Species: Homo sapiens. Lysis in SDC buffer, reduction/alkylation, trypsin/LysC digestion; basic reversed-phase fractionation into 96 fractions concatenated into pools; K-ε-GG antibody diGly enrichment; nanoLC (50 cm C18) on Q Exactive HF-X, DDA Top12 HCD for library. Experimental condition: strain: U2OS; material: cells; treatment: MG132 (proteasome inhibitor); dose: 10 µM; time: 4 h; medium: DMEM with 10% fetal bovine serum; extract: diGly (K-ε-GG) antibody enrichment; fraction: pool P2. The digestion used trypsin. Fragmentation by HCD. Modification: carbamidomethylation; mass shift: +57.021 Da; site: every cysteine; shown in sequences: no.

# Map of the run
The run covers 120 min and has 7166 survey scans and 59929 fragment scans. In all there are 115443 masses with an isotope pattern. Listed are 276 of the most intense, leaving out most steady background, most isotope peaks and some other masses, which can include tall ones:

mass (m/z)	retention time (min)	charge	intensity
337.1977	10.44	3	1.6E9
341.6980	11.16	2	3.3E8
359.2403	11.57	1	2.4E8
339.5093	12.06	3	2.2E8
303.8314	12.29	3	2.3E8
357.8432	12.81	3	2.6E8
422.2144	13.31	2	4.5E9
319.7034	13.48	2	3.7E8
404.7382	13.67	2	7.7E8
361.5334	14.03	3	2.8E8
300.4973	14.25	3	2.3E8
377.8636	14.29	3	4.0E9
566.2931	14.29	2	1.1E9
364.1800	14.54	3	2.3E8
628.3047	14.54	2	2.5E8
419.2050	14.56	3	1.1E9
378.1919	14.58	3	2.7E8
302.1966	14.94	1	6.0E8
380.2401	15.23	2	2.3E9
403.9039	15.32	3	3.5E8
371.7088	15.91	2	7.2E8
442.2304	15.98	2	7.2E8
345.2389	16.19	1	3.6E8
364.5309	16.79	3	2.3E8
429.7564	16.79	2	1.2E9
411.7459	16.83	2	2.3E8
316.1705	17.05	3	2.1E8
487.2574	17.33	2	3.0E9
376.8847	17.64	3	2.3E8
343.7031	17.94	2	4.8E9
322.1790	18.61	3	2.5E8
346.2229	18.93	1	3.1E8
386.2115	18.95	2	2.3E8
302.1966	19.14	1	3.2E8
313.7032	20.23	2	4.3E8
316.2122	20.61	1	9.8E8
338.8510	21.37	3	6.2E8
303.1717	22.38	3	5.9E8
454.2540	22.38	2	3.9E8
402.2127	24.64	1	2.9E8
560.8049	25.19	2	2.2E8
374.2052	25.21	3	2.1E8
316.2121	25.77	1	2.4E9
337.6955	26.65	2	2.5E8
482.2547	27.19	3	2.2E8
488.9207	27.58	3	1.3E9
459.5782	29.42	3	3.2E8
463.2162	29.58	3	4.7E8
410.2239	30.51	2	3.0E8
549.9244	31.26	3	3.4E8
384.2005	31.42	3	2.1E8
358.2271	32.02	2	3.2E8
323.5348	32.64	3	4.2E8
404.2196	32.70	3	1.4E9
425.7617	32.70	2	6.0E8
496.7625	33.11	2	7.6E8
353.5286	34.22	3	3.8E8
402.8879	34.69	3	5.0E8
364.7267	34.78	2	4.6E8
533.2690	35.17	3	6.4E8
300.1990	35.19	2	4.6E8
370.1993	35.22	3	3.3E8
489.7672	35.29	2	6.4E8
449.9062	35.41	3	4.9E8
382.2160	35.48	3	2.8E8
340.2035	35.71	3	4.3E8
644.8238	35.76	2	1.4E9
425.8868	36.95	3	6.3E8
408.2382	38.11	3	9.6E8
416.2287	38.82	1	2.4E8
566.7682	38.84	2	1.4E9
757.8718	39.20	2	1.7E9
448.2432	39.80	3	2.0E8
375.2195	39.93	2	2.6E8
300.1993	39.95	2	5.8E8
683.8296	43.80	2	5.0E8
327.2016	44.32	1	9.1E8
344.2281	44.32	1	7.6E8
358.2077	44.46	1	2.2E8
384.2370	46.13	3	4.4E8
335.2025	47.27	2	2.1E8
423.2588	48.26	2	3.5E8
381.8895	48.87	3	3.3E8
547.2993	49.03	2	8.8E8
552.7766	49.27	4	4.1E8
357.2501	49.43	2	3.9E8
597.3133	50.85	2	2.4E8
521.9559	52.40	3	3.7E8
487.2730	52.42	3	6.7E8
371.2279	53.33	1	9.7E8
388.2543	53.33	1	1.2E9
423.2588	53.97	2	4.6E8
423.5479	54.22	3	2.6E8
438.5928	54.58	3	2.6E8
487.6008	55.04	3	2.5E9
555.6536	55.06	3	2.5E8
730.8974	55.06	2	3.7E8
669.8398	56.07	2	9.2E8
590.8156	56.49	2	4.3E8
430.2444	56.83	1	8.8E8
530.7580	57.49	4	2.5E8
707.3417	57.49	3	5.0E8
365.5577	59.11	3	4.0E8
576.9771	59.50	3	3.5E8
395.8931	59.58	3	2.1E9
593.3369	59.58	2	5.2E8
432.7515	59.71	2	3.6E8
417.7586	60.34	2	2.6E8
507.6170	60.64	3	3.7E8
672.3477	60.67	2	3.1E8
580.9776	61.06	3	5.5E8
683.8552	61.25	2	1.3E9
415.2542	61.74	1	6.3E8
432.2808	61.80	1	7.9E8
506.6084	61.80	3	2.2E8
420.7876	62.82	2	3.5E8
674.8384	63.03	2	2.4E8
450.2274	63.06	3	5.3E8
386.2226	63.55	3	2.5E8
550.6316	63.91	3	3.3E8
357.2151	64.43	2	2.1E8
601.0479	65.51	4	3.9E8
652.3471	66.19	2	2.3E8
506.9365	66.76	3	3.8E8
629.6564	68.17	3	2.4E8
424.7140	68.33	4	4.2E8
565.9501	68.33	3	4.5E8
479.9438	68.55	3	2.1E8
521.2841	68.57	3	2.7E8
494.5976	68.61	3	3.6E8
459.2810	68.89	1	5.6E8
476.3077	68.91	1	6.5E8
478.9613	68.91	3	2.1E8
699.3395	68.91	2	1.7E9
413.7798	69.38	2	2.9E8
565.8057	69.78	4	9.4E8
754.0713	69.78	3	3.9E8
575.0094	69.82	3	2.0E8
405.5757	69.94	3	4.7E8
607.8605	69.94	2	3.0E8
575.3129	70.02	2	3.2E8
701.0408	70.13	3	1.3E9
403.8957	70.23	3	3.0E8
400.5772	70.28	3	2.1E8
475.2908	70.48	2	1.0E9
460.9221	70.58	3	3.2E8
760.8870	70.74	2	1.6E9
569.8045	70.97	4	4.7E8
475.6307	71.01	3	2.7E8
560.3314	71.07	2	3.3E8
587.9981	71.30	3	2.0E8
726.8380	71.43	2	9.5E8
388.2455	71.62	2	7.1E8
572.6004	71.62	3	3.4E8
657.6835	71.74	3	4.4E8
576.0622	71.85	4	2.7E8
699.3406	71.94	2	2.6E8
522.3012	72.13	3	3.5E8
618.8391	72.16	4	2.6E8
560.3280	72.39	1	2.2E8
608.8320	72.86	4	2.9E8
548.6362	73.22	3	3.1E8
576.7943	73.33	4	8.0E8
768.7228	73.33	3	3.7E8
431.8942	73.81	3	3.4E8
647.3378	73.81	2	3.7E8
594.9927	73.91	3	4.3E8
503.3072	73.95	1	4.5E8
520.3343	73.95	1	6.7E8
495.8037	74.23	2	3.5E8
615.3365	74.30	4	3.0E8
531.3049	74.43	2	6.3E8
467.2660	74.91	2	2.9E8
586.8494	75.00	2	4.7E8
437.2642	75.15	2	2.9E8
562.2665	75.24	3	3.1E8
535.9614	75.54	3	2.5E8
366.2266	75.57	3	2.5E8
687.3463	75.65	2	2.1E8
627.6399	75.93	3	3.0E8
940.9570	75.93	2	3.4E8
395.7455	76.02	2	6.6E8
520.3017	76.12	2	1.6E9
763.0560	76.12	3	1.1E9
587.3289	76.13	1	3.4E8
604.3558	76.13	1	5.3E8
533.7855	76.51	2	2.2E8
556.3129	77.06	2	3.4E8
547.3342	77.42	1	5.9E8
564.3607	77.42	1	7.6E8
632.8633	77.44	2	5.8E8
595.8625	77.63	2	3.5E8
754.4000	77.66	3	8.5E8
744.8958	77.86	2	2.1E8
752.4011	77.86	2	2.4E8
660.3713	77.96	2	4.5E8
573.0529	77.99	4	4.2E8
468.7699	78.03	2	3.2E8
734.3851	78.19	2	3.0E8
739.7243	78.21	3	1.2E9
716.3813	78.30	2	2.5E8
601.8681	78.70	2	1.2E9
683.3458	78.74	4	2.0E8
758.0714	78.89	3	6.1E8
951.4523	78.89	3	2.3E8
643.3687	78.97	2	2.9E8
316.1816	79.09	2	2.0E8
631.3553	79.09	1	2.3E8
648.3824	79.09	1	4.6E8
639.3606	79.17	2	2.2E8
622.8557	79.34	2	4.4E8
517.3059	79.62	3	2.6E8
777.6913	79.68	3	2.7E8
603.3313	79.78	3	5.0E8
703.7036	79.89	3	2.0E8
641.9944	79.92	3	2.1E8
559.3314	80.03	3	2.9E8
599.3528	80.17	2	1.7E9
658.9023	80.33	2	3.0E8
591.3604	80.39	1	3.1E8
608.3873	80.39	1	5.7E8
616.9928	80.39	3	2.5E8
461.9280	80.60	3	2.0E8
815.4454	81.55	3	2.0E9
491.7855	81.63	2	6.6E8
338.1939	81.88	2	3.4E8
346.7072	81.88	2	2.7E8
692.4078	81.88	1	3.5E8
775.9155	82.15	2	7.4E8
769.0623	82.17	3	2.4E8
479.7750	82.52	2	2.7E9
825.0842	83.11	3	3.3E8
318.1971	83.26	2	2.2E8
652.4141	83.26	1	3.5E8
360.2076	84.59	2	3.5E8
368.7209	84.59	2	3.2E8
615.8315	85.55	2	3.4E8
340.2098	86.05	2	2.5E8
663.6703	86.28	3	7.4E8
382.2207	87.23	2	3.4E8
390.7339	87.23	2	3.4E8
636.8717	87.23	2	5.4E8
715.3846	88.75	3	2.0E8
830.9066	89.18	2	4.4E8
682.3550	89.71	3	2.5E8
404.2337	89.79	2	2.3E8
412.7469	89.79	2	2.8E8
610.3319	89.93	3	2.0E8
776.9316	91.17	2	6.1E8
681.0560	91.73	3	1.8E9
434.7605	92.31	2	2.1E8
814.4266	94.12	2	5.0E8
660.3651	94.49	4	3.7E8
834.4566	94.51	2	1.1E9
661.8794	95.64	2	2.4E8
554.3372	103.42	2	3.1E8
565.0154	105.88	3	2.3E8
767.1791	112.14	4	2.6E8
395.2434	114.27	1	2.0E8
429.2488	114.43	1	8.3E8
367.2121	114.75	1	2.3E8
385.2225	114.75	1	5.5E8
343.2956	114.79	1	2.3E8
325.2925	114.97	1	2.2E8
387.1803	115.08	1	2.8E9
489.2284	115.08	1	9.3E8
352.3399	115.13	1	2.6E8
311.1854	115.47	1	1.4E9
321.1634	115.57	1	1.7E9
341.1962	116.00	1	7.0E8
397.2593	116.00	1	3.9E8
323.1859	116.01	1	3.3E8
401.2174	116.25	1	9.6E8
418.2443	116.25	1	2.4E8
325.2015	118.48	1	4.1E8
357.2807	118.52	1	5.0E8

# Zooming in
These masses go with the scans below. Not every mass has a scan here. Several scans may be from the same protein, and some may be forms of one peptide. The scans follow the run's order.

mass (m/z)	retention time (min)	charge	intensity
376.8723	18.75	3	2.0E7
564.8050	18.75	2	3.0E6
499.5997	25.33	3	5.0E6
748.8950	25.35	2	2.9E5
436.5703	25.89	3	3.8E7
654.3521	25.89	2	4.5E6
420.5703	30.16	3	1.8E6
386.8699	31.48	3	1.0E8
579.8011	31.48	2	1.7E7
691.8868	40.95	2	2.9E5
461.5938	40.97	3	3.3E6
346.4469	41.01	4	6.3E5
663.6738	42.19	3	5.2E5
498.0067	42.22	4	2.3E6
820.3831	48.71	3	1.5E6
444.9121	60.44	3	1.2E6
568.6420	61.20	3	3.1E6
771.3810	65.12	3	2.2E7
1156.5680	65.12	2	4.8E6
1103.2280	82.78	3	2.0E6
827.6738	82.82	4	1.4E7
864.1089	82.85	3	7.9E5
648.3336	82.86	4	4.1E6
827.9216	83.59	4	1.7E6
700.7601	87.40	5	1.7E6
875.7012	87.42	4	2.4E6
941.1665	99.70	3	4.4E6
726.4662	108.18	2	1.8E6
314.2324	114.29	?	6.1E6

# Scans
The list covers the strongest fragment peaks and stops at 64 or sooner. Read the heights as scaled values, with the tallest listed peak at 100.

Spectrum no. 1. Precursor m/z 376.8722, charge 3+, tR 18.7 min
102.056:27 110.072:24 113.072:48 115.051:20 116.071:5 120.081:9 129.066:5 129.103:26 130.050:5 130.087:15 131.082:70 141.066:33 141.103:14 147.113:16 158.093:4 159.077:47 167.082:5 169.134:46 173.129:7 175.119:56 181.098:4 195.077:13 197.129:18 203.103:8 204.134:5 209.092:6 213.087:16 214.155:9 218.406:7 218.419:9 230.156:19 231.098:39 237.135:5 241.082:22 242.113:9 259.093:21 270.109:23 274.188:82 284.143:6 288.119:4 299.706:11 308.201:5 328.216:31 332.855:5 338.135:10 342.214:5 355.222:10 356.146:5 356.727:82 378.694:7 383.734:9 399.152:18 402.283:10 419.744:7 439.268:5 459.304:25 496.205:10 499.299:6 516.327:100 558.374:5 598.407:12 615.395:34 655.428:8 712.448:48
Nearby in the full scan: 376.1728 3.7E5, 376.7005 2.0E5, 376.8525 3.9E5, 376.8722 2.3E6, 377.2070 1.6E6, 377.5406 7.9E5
Best candidate: GTEEPVK(gg)VR (very strong)
Assigned peaks:
- 102.06: imm. E
- 131.08: a2
- 141.07: b2-18
- 158.09: y1-17
- 159.08: b2
- 169.13: internal PV-28
- 175.12: y1
- 197.13: internal PV
- 203.10: internal TE-28
- 213.09: internal TE-18
- 231.10: internal TE
- 241.08: internal EE-18
- 259.09: internal EE
- 270.11: b3-18
- 274.19: y2
- 288.12: b3
- 308.20: y4^2
- 338.14: internal EEP-18
- 342.21: internal VK(gg)
- 356.15: internal EEP
- 356.73: y5^2
- 399.15: b4-18
- 439.27: internal PVK(gg)
- 496.21: b5-18
- 499.30: y3-17
- 516.33: y3
- 615.40: y4
- 712.45: y5

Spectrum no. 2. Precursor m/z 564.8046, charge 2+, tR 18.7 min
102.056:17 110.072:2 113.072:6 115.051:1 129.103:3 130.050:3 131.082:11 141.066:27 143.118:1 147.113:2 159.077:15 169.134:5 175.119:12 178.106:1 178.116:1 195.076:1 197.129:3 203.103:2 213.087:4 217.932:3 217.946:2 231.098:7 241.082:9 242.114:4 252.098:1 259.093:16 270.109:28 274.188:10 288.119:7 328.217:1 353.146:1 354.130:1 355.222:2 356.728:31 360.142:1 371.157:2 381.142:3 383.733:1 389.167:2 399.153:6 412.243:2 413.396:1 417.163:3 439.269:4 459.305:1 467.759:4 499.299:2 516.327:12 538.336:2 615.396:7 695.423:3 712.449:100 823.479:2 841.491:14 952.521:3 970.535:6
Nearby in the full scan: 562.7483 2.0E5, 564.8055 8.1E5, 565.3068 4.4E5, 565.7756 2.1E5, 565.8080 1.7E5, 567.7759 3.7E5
The same neutral mass as scan 1, at another charge and at about the same time. The peaks in common include scan 1's b2, b3, y1, y2, y3, y4, y5 and y5^2.
Best candidate: GTEEPVK(gg)VR (very strong)
Assigned peaks:
- 102.06: imm. E
- 131.08: a2
- 141.07: b2-18
- 159.08: b2
- 169.13: internal PV-28
- 175.12: y1
- 197.13: internal PV
- 203.10: internal TE-28
- 213.09: internal TE-18
- 231.10: internal TE
- 241.08: internal EE-18
- 259.09: internal EE
- 270.11: b3-18
- 274.19: y2
- 288.12: b3
- 356.73: y5^2
- 360.14: internal TEE
- 389.17: a4
- 399.15: b4-18
- 412.24: y6-18^2
- 417.16: b4
- 439.27: internal PVK(gg)
- 499.30: y3-17
- 516.33: y3
- 538.34: internal PVK(gg)V
- 615.40: y4
- 695.42: y5-17
- 712.45: y5
- 823.48: y6-18
- 841.49: y6
- 952.52: y7-18
- 970.54: y7

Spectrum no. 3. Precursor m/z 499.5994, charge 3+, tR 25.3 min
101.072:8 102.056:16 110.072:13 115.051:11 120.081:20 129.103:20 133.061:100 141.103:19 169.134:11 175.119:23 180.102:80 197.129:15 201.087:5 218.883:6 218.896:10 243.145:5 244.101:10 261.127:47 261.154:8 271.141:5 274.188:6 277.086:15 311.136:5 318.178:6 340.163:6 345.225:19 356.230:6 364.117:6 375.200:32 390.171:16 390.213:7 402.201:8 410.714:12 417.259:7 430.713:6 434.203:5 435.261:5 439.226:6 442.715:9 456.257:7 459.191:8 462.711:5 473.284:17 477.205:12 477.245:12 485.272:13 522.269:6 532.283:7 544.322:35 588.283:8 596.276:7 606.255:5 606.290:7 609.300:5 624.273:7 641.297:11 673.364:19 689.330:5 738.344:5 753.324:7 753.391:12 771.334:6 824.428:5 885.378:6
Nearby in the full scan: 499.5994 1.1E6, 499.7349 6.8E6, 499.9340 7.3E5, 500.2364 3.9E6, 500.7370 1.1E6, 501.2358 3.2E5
Best candidate: K(gg)LEPGGGAEAQAVR (very strong)
Assigned peaks:
- 101.07: imm. Q
- 102.06: imm. E
- 175.12: y1
- 271.14: internal AQA
- 274.19: y2
- 340.16: internal PGGGA
- 345.23: y3
- 356.23: b2
- 456.26: y4-17
- 473.28: y4
- 485.27: b3
- 544.32: y5
- 673.36: y6
- 753.39: b7
- 824.43: b8

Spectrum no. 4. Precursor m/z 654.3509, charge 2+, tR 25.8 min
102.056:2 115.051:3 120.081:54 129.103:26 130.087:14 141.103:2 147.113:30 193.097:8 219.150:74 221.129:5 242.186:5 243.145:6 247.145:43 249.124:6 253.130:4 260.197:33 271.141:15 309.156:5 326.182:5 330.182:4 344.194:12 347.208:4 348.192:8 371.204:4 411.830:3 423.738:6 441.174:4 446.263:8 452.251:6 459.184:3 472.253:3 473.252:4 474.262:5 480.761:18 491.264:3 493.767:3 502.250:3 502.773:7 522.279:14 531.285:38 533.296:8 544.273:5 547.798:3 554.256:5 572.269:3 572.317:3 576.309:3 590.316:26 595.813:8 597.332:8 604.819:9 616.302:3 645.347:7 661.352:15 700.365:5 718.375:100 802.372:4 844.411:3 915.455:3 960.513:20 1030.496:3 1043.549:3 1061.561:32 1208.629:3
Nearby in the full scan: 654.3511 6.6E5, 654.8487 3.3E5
Best candidate: VFTK(gg)GAGSGELK (very strong)
Assigned peaks:
- 102.06: imm. E
- 120.08: imm. F
- 129.10: y1-18
- 130.09: y1-17
- 147.11: y1
- 219.15: a2
- 221.13: internal FT-28
- 242.19: y2-18
- 247.15: b2
- 249.12: internal FT
- 260.20: y2
- 326.18: internal TK(gg)-18
- 330.18: b3-18
- 344.19: internal TK(gg)
- 348.19: b3
- 371.20: internal K(gg)GA
- 446.26: y4
- 472.25: internal TK(gg)GA
- 473.25: internal FTK(gg)-18
- 480.76: y9^2
- 491.26: internal FTK(gg)
- 522.28: y10-18^2
- 531.29: y10^2
- 533.30: y5
- 572.32: b4-18
- 590.32: y6
- 595.81: y11-18^2
- 604.82: y11^2
- 645.35: parent-18^2
- 661.35: y7
- 960.51: y9
- 1030.50: b10-18
- 1043.55: y10-18
- 1061.56: y10
- 1208.63: y11

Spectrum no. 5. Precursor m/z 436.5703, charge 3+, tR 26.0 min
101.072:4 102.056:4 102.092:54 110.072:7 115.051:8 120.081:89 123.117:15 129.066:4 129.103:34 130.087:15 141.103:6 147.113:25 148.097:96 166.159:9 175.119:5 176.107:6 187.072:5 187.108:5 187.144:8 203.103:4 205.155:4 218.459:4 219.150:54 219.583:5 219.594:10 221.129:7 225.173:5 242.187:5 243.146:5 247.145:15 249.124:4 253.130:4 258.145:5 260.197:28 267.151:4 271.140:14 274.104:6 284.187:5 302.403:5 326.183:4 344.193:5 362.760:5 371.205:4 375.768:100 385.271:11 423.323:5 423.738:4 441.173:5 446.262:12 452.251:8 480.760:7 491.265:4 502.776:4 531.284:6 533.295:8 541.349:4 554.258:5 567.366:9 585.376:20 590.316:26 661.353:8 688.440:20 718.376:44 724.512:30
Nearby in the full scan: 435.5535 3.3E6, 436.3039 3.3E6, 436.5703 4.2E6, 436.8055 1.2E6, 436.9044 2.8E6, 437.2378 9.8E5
The same neutral mass as scan 4, at another charge and at about the same time. Recurring here: that scan's y1, y2, y4, y5, y6, y7, y9^2 and y10^2.
Best candidate: VFTK(gg)GAGSGELK (very strong)
Assigned peaks:
- 102.06: imm. E
- 120.08: imm. F
- 129.10: y1-18
- 130.09: y1-17
- 147.11: y1
- 219.15: a2
- 242.19: y2-18
- 247.15: b2
- 258.15: y5-18^2
- 260.20: y2
- 267.15: y5^2
- 274.10: internal SGE
- 371.21: internal K(gg)GA
- 446.26: y4
- 480.76: y9^2
- 491.27: internal FTK(gg)
- 531.28: y10^2
- 533.30: y5
- 590.32: y6
- 661.35: y7

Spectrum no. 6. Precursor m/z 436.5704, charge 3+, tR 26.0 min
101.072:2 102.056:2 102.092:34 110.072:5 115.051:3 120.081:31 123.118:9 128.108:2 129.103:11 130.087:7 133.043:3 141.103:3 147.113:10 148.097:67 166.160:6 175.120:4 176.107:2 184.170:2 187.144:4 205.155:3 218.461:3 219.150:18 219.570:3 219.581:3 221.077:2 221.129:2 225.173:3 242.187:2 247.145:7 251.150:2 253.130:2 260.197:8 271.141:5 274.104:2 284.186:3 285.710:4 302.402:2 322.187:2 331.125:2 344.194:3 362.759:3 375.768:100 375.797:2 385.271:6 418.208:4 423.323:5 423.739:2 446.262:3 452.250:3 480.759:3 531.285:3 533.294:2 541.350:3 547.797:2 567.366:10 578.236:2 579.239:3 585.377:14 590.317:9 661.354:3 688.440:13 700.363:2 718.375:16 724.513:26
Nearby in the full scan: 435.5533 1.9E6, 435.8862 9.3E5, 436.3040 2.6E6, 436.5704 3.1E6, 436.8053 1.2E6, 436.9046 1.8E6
Same precursor as scan 5 and at about the same time. Recurring here: scan 5's y1, y2, y4, y5, y6, y7, y9^2 and y10^2.
Best candidate: VFTK(gg)GAGSGELK (very strong)
Assigned peaks:
- 102.06: imm. E
- 120.08: imm. F
- 129.10: y1-18
- 130.09: y1-17
- 147.11: y1
- 219.15: a2
- 242.19: y2-18
- 247.15: b2
- 260.20: y2
- 274.10: internal SGE
- 331.13: internal GSGE
- 446.26: y4
- 480.76: y9^2
- 531.29: y10^2
- 533.29: y5
- 590.32: y6
- 661.35: y7
- 700.36: y8-18

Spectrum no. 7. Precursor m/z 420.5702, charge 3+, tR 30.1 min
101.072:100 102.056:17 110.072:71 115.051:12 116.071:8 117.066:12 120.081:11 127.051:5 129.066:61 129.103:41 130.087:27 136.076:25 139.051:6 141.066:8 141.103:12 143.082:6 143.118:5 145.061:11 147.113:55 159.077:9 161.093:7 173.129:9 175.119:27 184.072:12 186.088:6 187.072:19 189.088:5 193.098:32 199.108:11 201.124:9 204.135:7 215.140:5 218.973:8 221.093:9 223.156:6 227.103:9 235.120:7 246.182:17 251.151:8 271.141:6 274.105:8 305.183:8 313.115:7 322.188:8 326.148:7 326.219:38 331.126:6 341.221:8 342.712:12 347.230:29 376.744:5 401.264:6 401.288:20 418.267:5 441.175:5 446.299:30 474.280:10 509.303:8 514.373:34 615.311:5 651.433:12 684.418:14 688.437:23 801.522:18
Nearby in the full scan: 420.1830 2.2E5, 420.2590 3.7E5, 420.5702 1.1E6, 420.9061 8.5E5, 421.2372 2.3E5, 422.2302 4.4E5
Best candidate: GAGSGELK(gg)VTVK (very strong)
Assigned peaks:
- 101.07: a2
- 102.06: imm. E
- 129.07: b2
- 129.10: y1-18
- 130.09: y1-17
- 147.11: y1
- 186.09: b3
- 215.14: y4-17^2
- 246.18: y2
- 274.11: internal SGE
- 331.13: internal GSGE
- 347.23: y3
- 401.26: y6^2
- 441.18: b6-18
- 446.30: y4
- 688.44: y5
- 801.52: y6

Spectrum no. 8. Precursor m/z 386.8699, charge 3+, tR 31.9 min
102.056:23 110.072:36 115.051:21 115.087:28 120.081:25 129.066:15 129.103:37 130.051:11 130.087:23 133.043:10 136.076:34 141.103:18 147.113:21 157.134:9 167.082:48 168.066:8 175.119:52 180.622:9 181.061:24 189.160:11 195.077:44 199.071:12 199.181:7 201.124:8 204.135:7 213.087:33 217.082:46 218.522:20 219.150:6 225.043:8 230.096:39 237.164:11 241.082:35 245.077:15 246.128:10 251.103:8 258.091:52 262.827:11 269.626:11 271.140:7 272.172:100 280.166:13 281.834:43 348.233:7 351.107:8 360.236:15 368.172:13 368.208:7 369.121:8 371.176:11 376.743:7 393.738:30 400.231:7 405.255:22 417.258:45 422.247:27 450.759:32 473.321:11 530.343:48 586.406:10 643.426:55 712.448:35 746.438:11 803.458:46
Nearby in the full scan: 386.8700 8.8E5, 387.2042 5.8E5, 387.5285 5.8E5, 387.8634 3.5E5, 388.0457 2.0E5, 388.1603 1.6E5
Best candidate: EEPCLLK(gg)R (very strong)
Assigned peaks:
- 102.06: a1
- 133.04: imm. C(cam)
- 175.12: y1
- 241.08: b2-18
- 371.18: internal PCL
- 400.23: y2-17
- 417.26: y2
- 450.76: y6^2
- 530.34: y3
- 643.43: y4
- 803.46: y5

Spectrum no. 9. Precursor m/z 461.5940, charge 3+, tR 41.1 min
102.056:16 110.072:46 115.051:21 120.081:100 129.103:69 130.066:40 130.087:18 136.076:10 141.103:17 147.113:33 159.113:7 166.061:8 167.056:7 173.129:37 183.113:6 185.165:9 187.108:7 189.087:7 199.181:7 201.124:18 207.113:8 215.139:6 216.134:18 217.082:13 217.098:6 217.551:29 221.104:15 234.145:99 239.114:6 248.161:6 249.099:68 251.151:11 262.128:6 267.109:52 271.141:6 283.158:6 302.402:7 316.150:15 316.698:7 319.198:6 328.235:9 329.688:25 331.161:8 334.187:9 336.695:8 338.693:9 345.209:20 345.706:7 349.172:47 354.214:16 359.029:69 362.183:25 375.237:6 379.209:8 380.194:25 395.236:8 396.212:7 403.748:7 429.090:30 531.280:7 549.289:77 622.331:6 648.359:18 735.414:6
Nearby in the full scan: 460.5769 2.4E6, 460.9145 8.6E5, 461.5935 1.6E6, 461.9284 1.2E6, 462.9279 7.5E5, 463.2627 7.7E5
Best candidate: EHIK(gg)LVSIDSK (very strong)
Assigned peaks:
- 102.06: a1
- 110.07: imm. H
- 129.10: y1-18
- 130.09: y1-17
- 147.11: y1
- 159.11: internal VS-28
- 173.13: internal SI-28
- 183.11: internal SI-18
- 187.11: internal VS
- 201.12: internal SI
- 216.13: y2-18
- 234.15: y2
- 239.11: a2
- 249.10: b2-18
- 251.15: internal HI
- 267.11: b2
- 316.15: internal SID
- 331.16: y3-18
- 349.17: y3
- 362.18: b3-18
- 380.19: b3
- 531.28: y5-18
- 549.29: y5
- 622.33: b4
- 648.36: y6
- 735.41: b5

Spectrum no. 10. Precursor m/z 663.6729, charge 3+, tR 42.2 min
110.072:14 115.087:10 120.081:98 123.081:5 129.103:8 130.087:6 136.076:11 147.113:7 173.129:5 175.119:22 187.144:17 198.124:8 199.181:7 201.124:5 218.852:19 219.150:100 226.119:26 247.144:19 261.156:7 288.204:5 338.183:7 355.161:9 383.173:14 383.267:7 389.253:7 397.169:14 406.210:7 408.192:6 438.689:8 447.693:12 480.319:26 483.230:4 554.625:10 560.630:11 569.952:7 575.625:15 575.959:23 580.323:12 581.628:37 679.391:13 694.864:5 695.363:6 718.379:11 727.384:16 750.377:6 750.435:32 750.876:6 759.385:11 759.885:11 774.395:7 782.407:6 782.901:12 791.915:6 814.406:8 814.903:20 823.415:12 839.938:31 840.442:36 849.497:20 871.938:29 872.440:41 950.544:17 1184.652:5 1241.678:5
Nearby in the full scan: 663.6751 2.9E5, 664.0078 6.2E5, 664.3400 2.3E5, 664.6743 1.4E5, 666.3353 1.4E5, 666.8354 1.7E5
Best candidate: FVPQEM(ox)GPHTVAVK(gg)YR (very strong)
Assigned peaks:
- 110.07: imm. H
- 120.08: imm. F
- 136.08: imm. Y
- 173.13: internal TV-28
- 175.12: y1
- 198.12: internal PQ-28
- 201.12: internal TV
- 219.15: a2
- 226.12: internal PQ
- 247.14: b2
- 338.18: y2
- 355.16: internal PQE
- 406.21: internal K(gg)Y
- 580.32: y3
- 581.63: y14^3
- 679.39: y4
- 694.86: y11^2
- 695.36: y11^2+i
- 727.38: y12-64^2
- 750.38: y12-18^2
- 750.44: y5
- 750.88: y12-17^2
- 759.39: y12^2
- 759.89: y12^2+i
- 814.41: y13-18^2
- 814.90: y13-17^2
- 823.42: y13^2
- 839.94: y14-64^2
- 840.44: y14-64^2+i
- 849.50: y6
- 871.94: y14^2
- 872.44: y14^2+i
- 950.54: y7
- 1184.65: y9
- 1241.68: y10

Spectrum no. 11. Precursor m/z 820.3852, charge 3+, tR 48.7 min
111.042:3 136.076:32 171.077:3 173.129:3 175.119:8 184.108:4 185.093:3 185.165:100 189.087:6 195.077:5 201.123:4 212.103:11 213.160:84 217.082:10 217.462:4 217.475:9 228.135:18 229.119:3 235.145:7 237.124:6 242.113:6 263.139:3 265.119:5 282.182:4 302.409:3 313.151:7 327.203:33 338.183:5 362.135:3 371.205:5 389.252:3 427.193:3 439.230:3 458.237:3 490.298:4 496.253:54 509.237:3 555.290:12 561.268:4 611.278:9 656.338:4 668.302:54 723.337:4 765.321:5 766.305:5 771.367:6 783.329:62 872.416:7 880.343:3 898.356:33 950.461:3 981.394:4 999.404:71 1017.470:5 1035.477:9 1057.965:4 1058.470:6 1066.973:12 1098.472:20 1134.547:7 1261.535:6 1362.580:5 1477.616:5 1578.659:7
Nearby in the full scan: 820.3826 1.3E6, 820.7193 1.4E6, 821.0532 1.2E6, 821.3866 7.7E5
Best candidate: VLNPSGAK(gg)TDTYVTDN(deam)GDGTYR (strong)
Assigned peaks:
- 136.08: imm. Y
- 173.13: internal VT-28
- 175.12: y1
- 184.11: internal NP-28
- 185.09: internal PS
- 185.17: a2
- 189.09: internal TD-28
- 201.12: internal VT
- 212.10: internal NP
- 213.16: b2
- 217.08: internal TD
- 228.14: internal LN
- 235.15: internal YV-28
- 237.12: internal TY-28
- 242.11: internal PSG
- 263.14: internal YV
- 265.12: internal TY
- 313.15: internal PSGA
- 327.20: b3
- 338.18: y2
- 371.21: internal GAK(gg)
- 439.23: y3
- 458.24: internal SGAK(gg)
- 496.25: y4
- 555.29: internal PSGAK(gg)
- 611.28: y5
- 656.34: internal PSGAK(gg)T
- 668.30: y6
- 765.32: y7-18
- 766.31: y7-17
- 783.33: y7
- 880.34: y8-18
- 898.36: y8
- 981.39: y9-18
- 999.40: y9
- 1057.97: y19-18^2
- 1058.47: y19-17^2
- 1066.97: y19^2
- 1098.47: y10
- 1261.54: y11
- 1362.58: y12
- 1477.62: y13
- 1578.66: y14

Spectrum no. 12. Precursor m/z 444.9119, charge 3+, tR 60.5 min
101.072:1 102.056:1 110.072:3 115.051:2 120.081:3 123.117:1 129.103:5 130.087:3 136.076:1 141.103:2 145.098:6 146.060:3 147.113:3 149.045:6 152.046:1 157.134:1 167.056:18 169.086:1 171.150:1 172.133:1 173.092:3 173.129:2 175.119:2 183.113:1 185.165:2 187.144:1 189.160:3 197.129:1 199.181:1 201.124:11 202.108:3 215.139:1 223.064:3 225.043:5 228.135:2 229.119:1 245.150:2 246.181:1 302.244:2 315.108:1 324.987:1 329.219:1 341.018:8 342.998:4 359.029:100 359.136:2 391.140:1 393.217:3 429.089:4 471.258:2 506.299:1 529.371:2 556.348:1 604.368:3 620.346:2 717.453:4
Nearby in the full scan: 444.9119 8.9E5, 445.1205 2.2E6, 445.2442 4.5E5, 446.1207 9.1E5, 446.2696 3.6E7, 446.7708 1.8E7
Best candidate: DLK(gg)LENIM(ox)VK (strong)
Assigned peaks:
- 102.06: imm. E
- 129.10: y1-18
- 130.09: y1-17
- 147.11: y1
- 201.12: a2
- 229.12: b2
- 246.18: y2
- 329.22: y3-64
- 393.22: y3
- 471.26: b3
- 506.30: y4
- 556.35: y5-64
- 620.35: y5

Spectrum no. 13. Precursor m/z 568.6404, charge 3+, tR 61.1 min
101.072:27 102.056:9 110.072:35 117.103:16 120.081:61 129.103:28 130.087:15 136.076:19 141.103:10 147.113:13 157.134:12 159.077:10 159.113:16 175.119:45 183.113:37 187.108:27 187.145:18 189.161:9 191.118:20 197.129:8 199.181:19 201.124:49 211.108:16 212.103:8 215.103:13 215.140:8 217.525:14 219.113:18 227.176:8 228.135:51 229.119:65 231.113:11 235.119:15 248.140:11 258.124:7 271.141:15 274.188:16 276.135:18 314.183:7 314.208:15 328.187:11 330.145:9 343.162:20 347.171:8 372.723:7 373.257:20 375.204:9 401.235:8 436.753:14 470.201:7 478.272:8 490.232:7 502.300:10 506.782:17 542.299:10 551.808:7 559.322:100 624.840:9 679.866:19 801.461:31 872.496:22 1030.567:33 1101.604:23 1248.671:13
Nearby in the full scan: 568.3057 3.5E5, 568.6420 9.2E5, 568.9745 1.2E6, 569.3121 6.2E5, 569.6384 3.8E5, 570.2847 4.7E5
Best candidate: LDVQFAGTAK(gg)GEVVR (very strong)
Assigned peaks:
- 101.07: imm. Q
- 102.06: imm. E
- 120.08: imm. F
- 159.08: internal GT
- 175.12: y1
- 187.11: internal DV-28
- 191.12: internal FA-28
- 201.12: a2
- 211.11: b2-18
- 215.10: internal DV
- 219.11: internal FA
- 228.14: internal VQ
- 229.12: b2
- 248.14: internal QF-28
- 274.19: y2
- 276.14: internal QF
- 314.18: internal AK(gg)
- 328.19: b3
- 343.16: internal DVQ
- 347.17: internal QFA
- 373.26: y3
- 375.20: internal VQF
- 401.24: y6^2
- 436.75: y7^2
- 478.27: y8-18^2
- 490.23: internal DVQF
- 502.30: y4
- 506.78: y9-18^2
- 542.30: y5-17
- 559.32: y5
- 624.84: y11^2
- 679.87: y12-18^2
- 801.46: y6
- 872.50: y7
- 1030.57: y9
- 1101.60: y10
- 1248.67: y11

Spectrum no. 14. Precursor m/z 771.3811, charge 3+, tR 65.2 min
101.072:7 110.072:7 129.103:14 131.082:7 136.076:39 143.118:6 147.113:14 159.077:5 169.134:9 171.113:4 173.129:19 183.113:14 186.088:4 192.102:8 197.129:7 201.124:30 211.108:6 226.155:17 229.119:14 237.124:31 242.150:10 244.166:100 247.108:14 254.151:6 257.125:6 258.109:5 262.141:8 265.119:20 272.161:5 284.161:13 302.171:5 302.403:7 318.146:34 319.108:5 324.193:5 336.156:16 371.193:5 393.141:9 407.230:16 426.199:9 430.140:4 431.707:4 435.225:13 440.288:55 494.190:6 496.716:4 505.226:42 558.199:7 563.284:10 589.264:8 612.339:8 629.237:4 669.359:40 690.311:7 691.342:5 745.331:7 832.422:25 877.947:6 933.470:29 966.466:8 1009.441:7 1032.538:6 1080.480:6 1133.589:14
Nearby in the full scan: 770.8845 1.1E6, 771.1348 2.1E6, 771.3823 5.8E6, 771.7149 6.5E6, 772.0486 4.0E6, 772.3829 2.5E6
Best candidate: YTAVQQGNM(ox)AVTVTYGGDPVPK (very strong)
Assigned peaks:
- 101.07: imm. Q
- 129.10: y1-18
- 136.08: imm. Y
- 143.12: internal AV-28
- 147.11: y1
- 169.13: internal PV-28
- 171.11: internal AV
- 173.13: internal VT-28
- 183.11: internal VT-18
- 186.09: internal QG
- 197.13: internal PV
- 201.12: internal VT
- 226.16: y2-18
- 237.12: a2
- 244.17: y2
- 247.11: b2-18
- 254.15: internal TAV-18
- 257.13: internal QQ
- 265.12: b2
- 272.16: internal TAV
- 284.16: internal TVT-18
- 302.17: internal TVT
- 318.15: b3-18
- 319.11: internal GNM(ox)
- 336.16: b3
- 393.14: internal YGGD
- 407.23: a4
- 435.23: b4
- 440.29: y4
- 563.28: b5
- 612.34: y6
- 669.36: y7
- 691.34: b6
- 832.42: y8
- 933.47: y9
- 1009.44: b9
- 1032.54: y10
- 1080.48: b10
- 1133.59: y11

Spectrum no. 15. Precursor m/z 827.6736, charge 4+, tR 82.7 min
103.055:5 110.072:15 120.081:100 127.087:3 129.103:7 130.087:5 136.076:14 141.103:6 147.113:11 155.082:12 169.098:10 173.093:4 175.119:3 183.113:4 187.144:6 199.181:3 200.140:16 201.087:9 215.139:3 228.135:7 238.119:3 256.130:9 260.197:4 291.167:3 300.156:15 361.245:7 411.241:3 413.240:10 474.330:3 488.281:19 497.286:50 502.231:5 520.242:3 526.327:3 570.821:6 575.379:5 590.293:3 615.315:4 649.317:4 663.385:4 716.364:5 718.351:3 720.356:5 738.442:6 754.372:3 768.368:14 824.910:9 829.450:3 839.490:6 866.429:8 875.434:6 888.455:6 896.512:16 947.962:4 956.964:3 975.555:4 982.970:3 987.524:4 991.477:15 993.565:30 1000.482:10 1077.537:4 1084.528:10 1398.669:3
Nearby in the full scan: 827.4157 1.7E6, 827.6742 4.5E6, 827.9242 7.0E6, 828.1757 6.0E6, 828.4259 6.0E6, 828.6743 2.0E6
Best candidate: AEVLIHNNADGTYHITYSPAFPGTYTITIK (very strong)
Assigned peaks:
- 110.07: imm. H
- 120.08: imm. F
- 127.09: internal PG-28
- 129.10: y1-18
- 130.09: y1-17
- 136.08: imm. Y
- 141.10: internal PA-28
- 147.11: y1
- 155.08: internal PG
- 169.10: internal PA
- 173.09: a2
- 187.14: internal IT-28
- 201.09: b2
- 215.14: internal IT
- 238.12: internal SPA-18
- 256.13: internal SPA
- 260.20: y2
- 300.16: b3
- 361.25: y3
- 411.24: y7-18^2
- 413.24: b4
- 474.33: y4
- 488.28: y9-18^2
- 497.29: y9^2
- 520.24: internal PGTYT
- 526.33: b5
- 570.82: y10^2
- 575.38: y5
- 663.39: b6
- 738.44: y6
- 768.37: b14^2
- 824.91: b15^2
- 839.49: y7
- 866.43: b16-18^2
- 875.43: b16^2
- 896.51: y8
- 947.96: b17-18^2
- 956.96: b17^2
- 975.56: y9-18
- 991.48: b18-18^2
- 993.57: y9
- 1000.48: b18^2
- 1077.54: b10
- 1084.53: b20^2
- 1398.67: b13

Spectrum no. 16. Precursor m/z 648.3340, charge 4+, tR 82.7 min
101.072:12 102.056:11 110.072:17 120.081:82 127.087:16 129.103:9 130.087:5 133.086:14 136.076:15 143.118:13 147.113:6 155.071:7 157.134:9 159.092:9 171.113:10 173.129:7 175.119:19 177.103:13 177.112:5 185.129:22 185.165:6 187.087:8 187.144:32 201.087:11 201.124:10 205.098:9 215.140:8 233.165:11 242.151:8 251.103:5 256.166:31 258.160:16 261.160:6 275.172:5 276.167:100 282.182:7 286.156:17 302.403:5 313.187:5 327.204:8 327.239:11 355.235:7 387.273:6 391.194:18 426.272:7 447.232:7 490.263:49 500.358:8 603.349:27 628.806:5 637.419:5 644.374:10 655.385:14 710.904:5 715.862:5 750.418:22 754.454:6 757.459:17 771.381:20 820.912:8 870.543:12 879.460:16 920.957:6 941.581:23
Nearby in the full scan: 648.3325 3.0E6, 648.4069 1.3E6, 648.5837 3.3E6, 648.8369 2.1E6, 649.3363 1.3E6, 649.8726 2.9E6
Best candidate: VWGK(gg)GLSEGHTFQVAEFIVDTR (strong)
Assigned peaks:
- 101.07: imm. Q
- 102.06: imm. E
- 110.07: imm. H
- 120.08: imm. F
- 143.12: internal GL-28
- 159.09: imm. W
- 171.11: internal GL
- 173.13: internal LS-28
- 175.12: y1
- 201.09: internal AE
- 201.12: internal LS
- 233.17: internal FI-28
- 258.16: a2
- 261.16: internal FI
- 276.17: y2
- 286.16: b2
- 391.19: y3
- 490.26: y4
- 603.35: y5
- 750.42: y6
- 771.38: b13^2
- 820.91: b14^2
- 879.46: y7
- 920.96: b16^2

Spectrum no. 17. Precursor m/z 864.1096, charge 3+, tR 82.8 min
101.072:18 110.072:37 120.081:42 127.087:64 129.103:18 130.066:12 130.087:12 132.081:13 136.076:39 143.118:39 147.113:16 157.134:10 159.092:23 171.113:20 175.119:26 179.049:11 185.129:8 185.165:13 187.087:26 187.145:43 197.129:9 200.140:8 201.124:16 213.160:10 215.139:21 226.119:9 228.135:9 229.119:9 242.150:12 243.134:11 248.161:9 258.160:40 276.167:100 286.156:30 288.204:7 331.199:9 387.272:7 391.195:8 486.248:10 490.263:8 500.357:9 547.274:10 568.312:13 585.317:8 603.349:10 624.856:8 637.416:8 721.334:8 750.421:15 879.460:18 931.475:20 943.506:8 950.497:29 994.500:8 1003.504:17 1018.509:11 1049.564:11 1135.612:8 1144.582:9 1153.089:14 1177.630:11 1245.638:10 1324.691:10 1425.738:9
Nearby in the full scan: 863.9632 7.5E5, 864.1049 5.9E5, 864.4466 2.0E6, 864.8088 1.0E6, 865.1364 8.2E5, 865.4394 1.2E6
Same neutral mass as scan 16, at another charge and at about the same time. The peaks in common include scan 16's b2, y1, y2, y3, y4, y5, y6 and y7.
Best candidate: VWGK(gg)GLSEGHTFQVAEFIVDTR (very strong)
Assigned peaks:
- 101.07: imm. Q
- 110.07: imm. H
- 120.08: imm. F
- 143.12: internal GL-28
- 159.09: imm. W
- 171.11: internal GL
- 175.12: y1
- 185.17: internal IV-28
- 200.14: internal QV-28
- 201.12: internal LS
- 213.16: internal IV
- 228.14: internal QV
- 258.16: a2
- 276.17: y2
- 286.16: b2
- 391.20: y3
- 486.25: b8^2
- 490.26: y4
- 585.32: b4
- 603.35: y5
- 750.42: y6
- 879.46: y7
- 950.50: y8
- 1003.50: y18^2
- 1049.56: y9
- 1144.58: y20-17^2
- 1153.09: y20^2
- 1177.63: y10
- 1324.69: y11
- 1425.74: y12

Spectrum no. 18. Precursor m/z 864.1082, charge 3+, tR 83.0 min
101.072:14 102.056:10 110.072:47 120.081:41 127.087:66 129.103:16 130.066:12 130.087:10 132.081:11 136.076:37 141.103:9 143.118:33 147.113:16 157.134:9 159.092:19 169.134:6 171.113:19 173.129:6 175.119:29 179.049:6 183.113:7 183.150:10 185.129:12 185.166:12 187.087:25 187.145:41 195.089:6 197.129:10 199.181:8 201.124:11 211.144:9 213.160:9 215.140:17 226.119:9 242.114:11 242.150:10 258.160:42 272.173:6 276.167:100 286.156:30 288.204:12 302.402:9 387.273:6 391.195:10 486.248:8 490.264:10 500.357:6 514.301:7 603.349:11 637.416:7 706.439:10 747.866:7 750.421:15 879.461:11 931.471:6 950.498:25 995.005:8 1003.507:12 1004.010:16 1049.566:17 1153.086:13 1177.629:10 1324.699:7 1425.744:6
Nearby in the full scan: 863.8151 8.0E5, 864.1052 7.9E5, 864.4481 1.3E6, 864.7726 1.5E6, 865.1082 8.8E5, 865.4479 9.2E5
Same neutral mass as scan 16, in a different charge state and at about the same time. The peaks in common include scan 16's b2, y1, y2, y3, y4, y5, y6 and y7.
Best candidate: VWGK(gg)GLSEGHTFQVAEFIVDTR (very strong)
Assigned peaks:
- 101.07: imm. Q
- 102.06: imm. E
- 110.07: imm. H
- 120.08: imm. F
- 143.12: internal GL-28
- 159.09: imm. W
- 171.11: internal GL
- 173.13: internal LS-28
- 175.12: y1
- 183.11: internal LS-18
- 185.17: internal IV-28
- 195.09: internal GH
- 201.12: internal LS
- 213.16: internal IV
- 258.16: a2
- 276.17: y2
- 286.16: b2
- 391.20: y3
- 486.25: b8^2
- 490.26: y4
- 603.35: y5
- 750.42: y6
- 879.46: y7
- 950.50: y8
- 1003.51: y18^2
- 1004.01: y18^2+i
- 1049.57: y9
- 1153.09: y20^2
- 1177.63: y10
- 1324.70: y11
- 1425.74: y12

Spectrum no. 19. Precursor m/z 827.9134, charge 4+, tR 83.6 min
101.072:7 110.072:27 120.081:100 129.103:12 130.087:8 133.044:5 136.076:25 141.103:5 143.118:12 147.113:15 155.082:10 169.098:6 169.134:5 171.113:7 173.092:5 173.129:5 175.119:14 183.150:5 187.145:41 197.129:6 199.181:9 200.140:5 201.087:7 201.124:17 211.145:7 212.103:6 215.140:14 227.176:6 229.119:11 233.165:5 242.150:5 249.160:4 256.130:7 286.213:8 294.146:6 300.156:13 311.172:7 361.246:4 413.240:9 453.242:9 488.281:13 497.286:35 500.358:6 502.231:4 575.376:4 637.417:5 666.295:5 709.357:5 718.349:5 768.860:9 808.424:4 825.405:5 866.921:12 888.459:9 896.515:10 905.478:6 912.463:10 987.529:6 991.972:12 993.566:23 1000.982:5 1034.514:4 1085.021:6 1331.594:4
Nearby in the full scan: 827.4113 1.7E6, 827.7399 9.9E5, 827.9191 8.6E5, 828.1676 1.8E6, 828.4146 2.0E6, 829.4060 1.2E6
Best candidate: AEVLIHN(deam)NADGTYHITYSPAFPGTYTITIK (weak); or AEVLIHNN(deam)ADGTYHITYSPAFPGTYTITIK (weak)
Assigned peaks for the first candidate:
- 110.07: imm. H
- 120.08: imm. F
- 129.10: y1-18
- 130.09: y1-17
- 136.08: imm. Y
- 141.10: internal PA-28
- 147.11: y1
- 155.08: internal PG
- 169.10: internal PA
- 173.09: a2
- 187.15: internal IT-28
- 197.13: internal IT-18
- 199.18: internal LI-28
- 201.09: b2
- 201.12: internal EV-28
- 215.14: internal IT
- 227.18: internal LI
- 229.12: internal EV
- 256.13: internal SPA
- 300.16: b3
- 361.25: y3
- 413.24: b4
- 488.28: y9-18^2
- 497.29: y9^2
- 575.38: y5
- 768.86: b14^2
- 825.41: b15^2
- 866.92: b16-18^2
- 896.52: y8
- 991.97: b18-18^2
- 993.57: y9
- 1000.98: b18^2
- 1085.02: b20^2

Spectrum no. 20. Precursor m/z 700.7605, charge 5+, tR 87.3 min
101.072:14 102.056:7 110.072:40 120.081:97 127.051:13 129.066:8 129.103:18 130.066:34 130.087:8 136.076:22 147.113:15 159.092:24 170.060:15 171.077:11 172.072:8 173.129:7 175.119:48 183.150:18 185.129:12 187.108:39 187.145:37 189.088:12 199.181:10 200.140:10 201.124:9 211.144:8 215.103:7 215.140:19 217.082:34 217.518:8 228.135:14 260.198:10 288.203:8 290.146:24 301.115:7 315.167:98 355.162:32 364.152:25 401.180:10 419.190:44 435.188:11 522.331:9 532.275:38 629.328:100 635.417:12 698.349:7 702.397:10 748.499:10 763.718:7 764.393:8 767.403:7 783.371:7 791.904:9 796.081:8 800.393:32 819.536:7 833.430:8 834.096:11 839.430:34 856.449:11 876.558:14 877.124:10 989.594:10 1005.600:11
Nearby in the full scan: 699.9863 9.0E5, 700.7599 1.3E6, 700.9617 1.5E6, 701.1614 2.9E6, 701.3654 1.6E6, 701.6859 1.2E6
Best candidate: TDFAQK(gg)LASALAHNPNSGLHTINLAGNPLEDR (strong)
Assigned peaks:
- 101.07: imm. Q
- 102.06: imm. E
- 110.07: imm. H
- 120.08: imm. F
- 129.07: internal AG
- 172.07: internal GN
- 175.12: y1
- 183.15: internal PL-28
- 185.13: internal LA
- 187.15: internal TI-28
- 189.09: a2
- 200.14: internal IN-28
- 211.14: internal PL
- 215.14: internal TI
- 217.08: b2
- 228.14: internal IN
- 290.15: y2
- 315.17: y5^2
- 364.15: b3
- 401.18: y3-18
- 419.19: y3
- 435.19: b4
- 532.28: y4
- 629.33: y5
- 763.72: b21^3
- 783.37: y7-17
- 791.90: b14^2
- 800.39: y7
- 839.43: b23^3
- 877.12: b24^3
Likely also present: DKDDELSFM(ox)EGAIIYVIK, charge 3, m/z 701.35; its peaks: y1 147.11, y2 260.20, y4 522.33, y5 635.42, y6 748.50, y7 819.54, y8 876.56, y9 1005.60

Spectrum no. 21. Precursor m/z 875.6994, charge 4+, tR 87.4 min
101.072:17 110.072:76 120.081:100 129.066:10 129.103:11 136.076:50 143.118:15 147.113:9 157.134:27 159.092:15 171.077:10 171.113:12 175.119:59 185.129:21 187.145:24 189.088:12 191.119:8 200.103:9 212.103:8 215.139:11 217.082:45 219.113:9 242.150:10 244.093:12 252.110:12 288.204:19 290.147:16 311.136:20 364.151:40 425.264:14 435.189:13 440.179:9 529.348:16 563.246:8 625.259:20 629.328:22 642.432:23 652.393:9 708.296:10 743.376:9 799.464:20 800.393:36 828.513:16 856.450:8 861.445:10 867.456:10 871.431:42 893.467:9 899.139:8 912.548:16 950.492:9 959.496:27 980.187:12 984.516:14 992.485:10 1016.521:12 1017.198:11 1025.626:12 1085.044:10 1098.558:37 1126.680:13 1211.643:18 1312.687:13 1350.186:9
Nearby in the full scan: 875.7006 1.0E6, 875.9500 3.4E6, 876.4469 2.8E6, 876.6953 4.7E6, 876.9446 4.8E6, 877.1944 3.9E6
The same neutral mass as scan 20, at another charge and at about the same time. Shared peaks include that scan's b2, b3, b4, y1, y2, y5 and y7.
Best candidate: TDFAQK(gg)LASALAHNPNSGLHTINLAGNPLEDR (very strong)
Assigned peaks:
- 101.07: imm. Q
- 110.07: imm. H
- 120.08: imm. F
- 129.07: internal AG
- 143.12: internal GL-28
- 157.13: internal LA-28
- 171.11: internal GL
- 175.12: y1
- 185.13: internal LA
- 187.15: internal TI-28
- 189.09: a2
- 191.12: internal FA-28
- 200.10: internal AQ
- 212.10: internal NP
- 215.14: internal TI
- 217.08: b2
- 219.11: internal FA
- 242.15: internal LAG
- 252.11: internal HN
- 290.15: y2
- 364.15: b3
- 435.19: b4
- 563.25: b5
- 629.33: y5
- 743.38: y6
- 800.39: y7
- 861.45: y25^3
- 871.43: y8
- 899.14: y26^3
- 950.49: y18-18^2
- 959.50: y18^2
- 984.52: y9
- 1016.52: y19^2
- 1085.04: y20^2
- 1098.56: y10
- 1211.64: y11
- 1312.69: y12

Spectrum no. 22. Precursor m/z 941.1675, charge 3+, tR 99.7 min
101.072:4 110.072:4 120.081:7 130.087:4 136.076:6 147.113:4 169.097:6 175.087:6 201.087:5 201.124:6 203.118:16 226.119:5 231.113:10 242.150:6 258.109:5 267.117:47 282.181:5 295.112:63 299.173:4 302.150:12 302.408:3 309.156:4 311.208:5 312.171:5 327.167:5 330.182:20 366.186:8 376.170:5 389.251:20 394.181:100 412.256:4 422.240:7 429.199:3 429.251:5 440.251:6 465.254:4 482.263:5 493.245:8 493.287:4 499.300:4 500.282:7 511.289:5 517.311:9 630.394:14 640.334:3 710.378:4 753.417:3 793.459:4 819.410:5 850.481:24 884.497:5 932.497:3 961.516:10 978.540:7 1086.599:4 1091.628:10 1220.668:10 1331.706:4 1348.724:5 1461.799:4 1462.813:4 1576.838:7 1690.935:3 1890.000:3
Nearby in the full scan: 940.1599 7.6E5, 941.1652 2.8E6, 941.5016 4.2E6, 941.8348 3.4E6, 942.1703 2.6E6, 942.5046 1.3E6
Best candidate: M(ox)FVVTGPALAEIDLQELQGYLQK(gg)K (very strong)
Assigned peaks:
- 101.07: imm. Q
- 120.08: imm. F
- 130.09: y1-17
- 136.08: imm. Y
- 147.11: y1
- 169.10: internal PA
- 201.09: internal AE
- 201.12: internal VT
- 226.12: internal GPA
- 231.11: b2-64
- 242.15: internal LQ
- 258.11: internal QE
- 267.12: a2
- 282.18: internal PAL
- 295.11: b2
- 299.17: internal LQG
- 327.17: internal TGPA
- 330.18: b3-64
- 366.19: a3
- 376.17: b3-18
- 389.25: y2
- 394.18: b3
- 429.20: internal AEID
- 429.25: b4-64
- 465.25: a4
- 482.26: internal PALAE
- 493.25: b4
- 499.30: y3-18
- 500.28: y3-17
- 517.31: y3
- 630.39: y4
- 793.46: y5
- 819.41: b8
- 850.48: y6
- 932.50: b9
- 961.52: y7-17
- 978.54: y7
- 1091.63: y8
- 1220.67: y9
- 1331.71: y10-17
- 1348.72: y10
- 1461.80: y11
- 1462.81: y11+i
- 1576.84: y12
- 1890.00: y15

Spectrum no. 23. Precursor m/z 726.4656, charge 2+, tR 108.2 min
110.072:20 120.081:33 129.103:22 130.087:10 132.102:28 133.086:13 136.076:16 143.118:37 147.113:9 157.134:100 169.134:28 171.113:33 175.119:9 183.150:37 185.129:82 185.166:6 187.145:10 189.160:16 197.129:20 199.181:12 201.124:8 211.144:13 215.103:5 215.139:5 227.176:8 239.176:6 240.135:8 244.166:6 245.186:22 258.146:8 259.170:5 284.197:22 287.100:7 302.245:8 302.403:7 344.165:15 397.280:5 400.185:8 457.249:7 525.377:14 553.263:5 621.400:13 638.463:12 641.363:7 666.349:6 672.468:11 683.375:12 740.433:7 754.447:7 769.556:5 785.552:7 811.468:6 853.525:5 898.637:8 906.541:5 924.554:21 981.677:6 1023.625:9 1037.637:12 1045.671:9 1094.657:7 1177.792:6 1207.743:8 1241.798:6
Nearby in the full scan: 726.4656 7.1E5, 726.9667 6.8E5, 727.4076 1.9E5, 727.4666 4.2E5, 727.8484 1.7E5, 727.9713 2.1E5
Best candidate: AIVDGNLKLILGLI (very strong)
Assigned peaks:
- 132.10: y1
- 157.13: a2
- 185.13: b2
- 227.18: y2-18
- 245.19: y2
- 284.20: b3
- 287.10: internal DGN
- 397.28: y4-18
- 400.19: internal DGNL
- 553.26: b6-17
- 666.35: b7-17
- 683.38: b7
- 769.56: y7
- 811.47: b8
- 906.54: b9-18
- 924.55: b9
- 1037.64: b10
- 1207.74: b12

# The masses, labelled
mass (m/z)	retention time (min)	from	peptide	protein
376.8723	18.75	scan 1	GTEEPVK(gg)VR	FLNC
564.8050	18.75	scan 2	GTEEPVK(gg)VR	FLNC
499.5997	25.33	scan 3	K(gg)LEPGGGAEAQAVR	FLNC
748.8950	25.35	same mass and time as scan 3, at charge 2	K(gg)LEPGGGAEAQAVR	FLNC
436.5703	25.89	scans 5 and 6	VFTK(gg)GAGSGELK	FLNC
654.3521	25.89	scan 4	VFTK(gg)GAGSGELK	FLNC
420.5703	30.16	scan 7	GAGSGELK(gg)VTVK	FLNC (or a close relative)
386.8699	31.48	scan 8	EEPCLLK(gg)R	FLNC (or a close relative)
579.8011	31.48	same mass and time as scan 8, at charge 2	EEPCLLK(gg)R	FLNC (or a close relative)
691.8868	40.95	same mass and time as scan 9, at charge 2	EHIK(gg)LVSIDSK	FLNC
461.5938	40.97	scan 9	EHIK(gg)LVSIDSK	FLNC
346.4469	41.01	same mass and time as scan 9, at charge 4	EHIK(gg)LVSIDSK	FLNC
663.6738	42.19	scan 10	FVPQEM(ox)GPHTVAVK(gg)YR	FLNC
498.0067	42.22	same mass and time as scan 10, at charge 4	FVPQEM(ox)GPHTVAVK(gg)YR	FLNC
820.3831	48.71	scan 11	VLNPSGAK(gg)TDTYVTDN(deam)GDGTYR	FLNC
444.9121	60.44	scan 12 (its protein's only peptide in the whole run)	DLK(gg)LENIM(ox)VK	STK33 (rests on one peptide)
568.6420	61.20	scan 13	LDVQFAGTAK(gg)GEVVR	FLNC
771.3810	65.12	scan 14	YTAVQQGNM(ox)AVTVTYGGDPVPK	FLNC
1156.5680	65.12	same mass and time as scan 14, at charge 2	YTAVQQGNM(ox)AVTVTYGGDPVPK	FLNC
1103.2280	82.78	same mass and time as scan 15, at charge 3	AEVLIHNNADGTYHITYSPAFPGTYTITIK	FLNC
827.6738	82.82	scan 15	AEVLIHNNADGTYHITYSPAFPGTYTITIK	FLNC
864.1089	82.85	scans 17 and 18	VWGK(gg)GLSEGHTFQVAEFIVDTR	FLNC
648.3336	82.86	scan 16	VWGK(gg)GLSEGHTFQVAEFIVDTR	FLNC
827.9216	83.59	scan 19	AEVLIHN(deam)NADGTYHITYSPAFPGTYTITIK (site uncertain)	FLNC
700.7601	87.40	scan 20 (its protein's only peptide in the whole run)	TDFAQK(gg)LASALAHNPNSGLHTINLAGNPLEDR	CARMIL1 (rests on one peptide)
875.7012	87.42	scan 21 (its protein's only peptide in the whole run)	TDFAQK(gg)LASALAHNPNSGLHTINLAGNPLEDR	CARMIL1 (rests on one peptide)
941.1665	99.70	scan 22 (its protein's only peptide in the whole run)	M(ox)FVVTGPALAEIDLQELQGYLQK(gg)K	ANAPC2 (rests on one peptide)
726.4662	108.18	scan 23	AIVDGNLKLILGLI	FLNC (or a close relative)
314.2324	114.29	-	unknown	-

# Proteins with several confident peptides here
- Scans 1, 2, 3, 4, 5, 6, 7, 8, 9, 10, 11, 13, 14, 15, 16, 17, 18, 19 and 23: 13 peptides of Filamin-C (FLNC, Q14315). These scans cover residues 110-134, 499-514, 518-526, 902-916, 932-953, 1014-1027, 1200-1229, 1292-1313, 1988-1995, 2046-2067 and 2278-2293 of its 2725 residues. 3 of the peptides could also come from a close relative.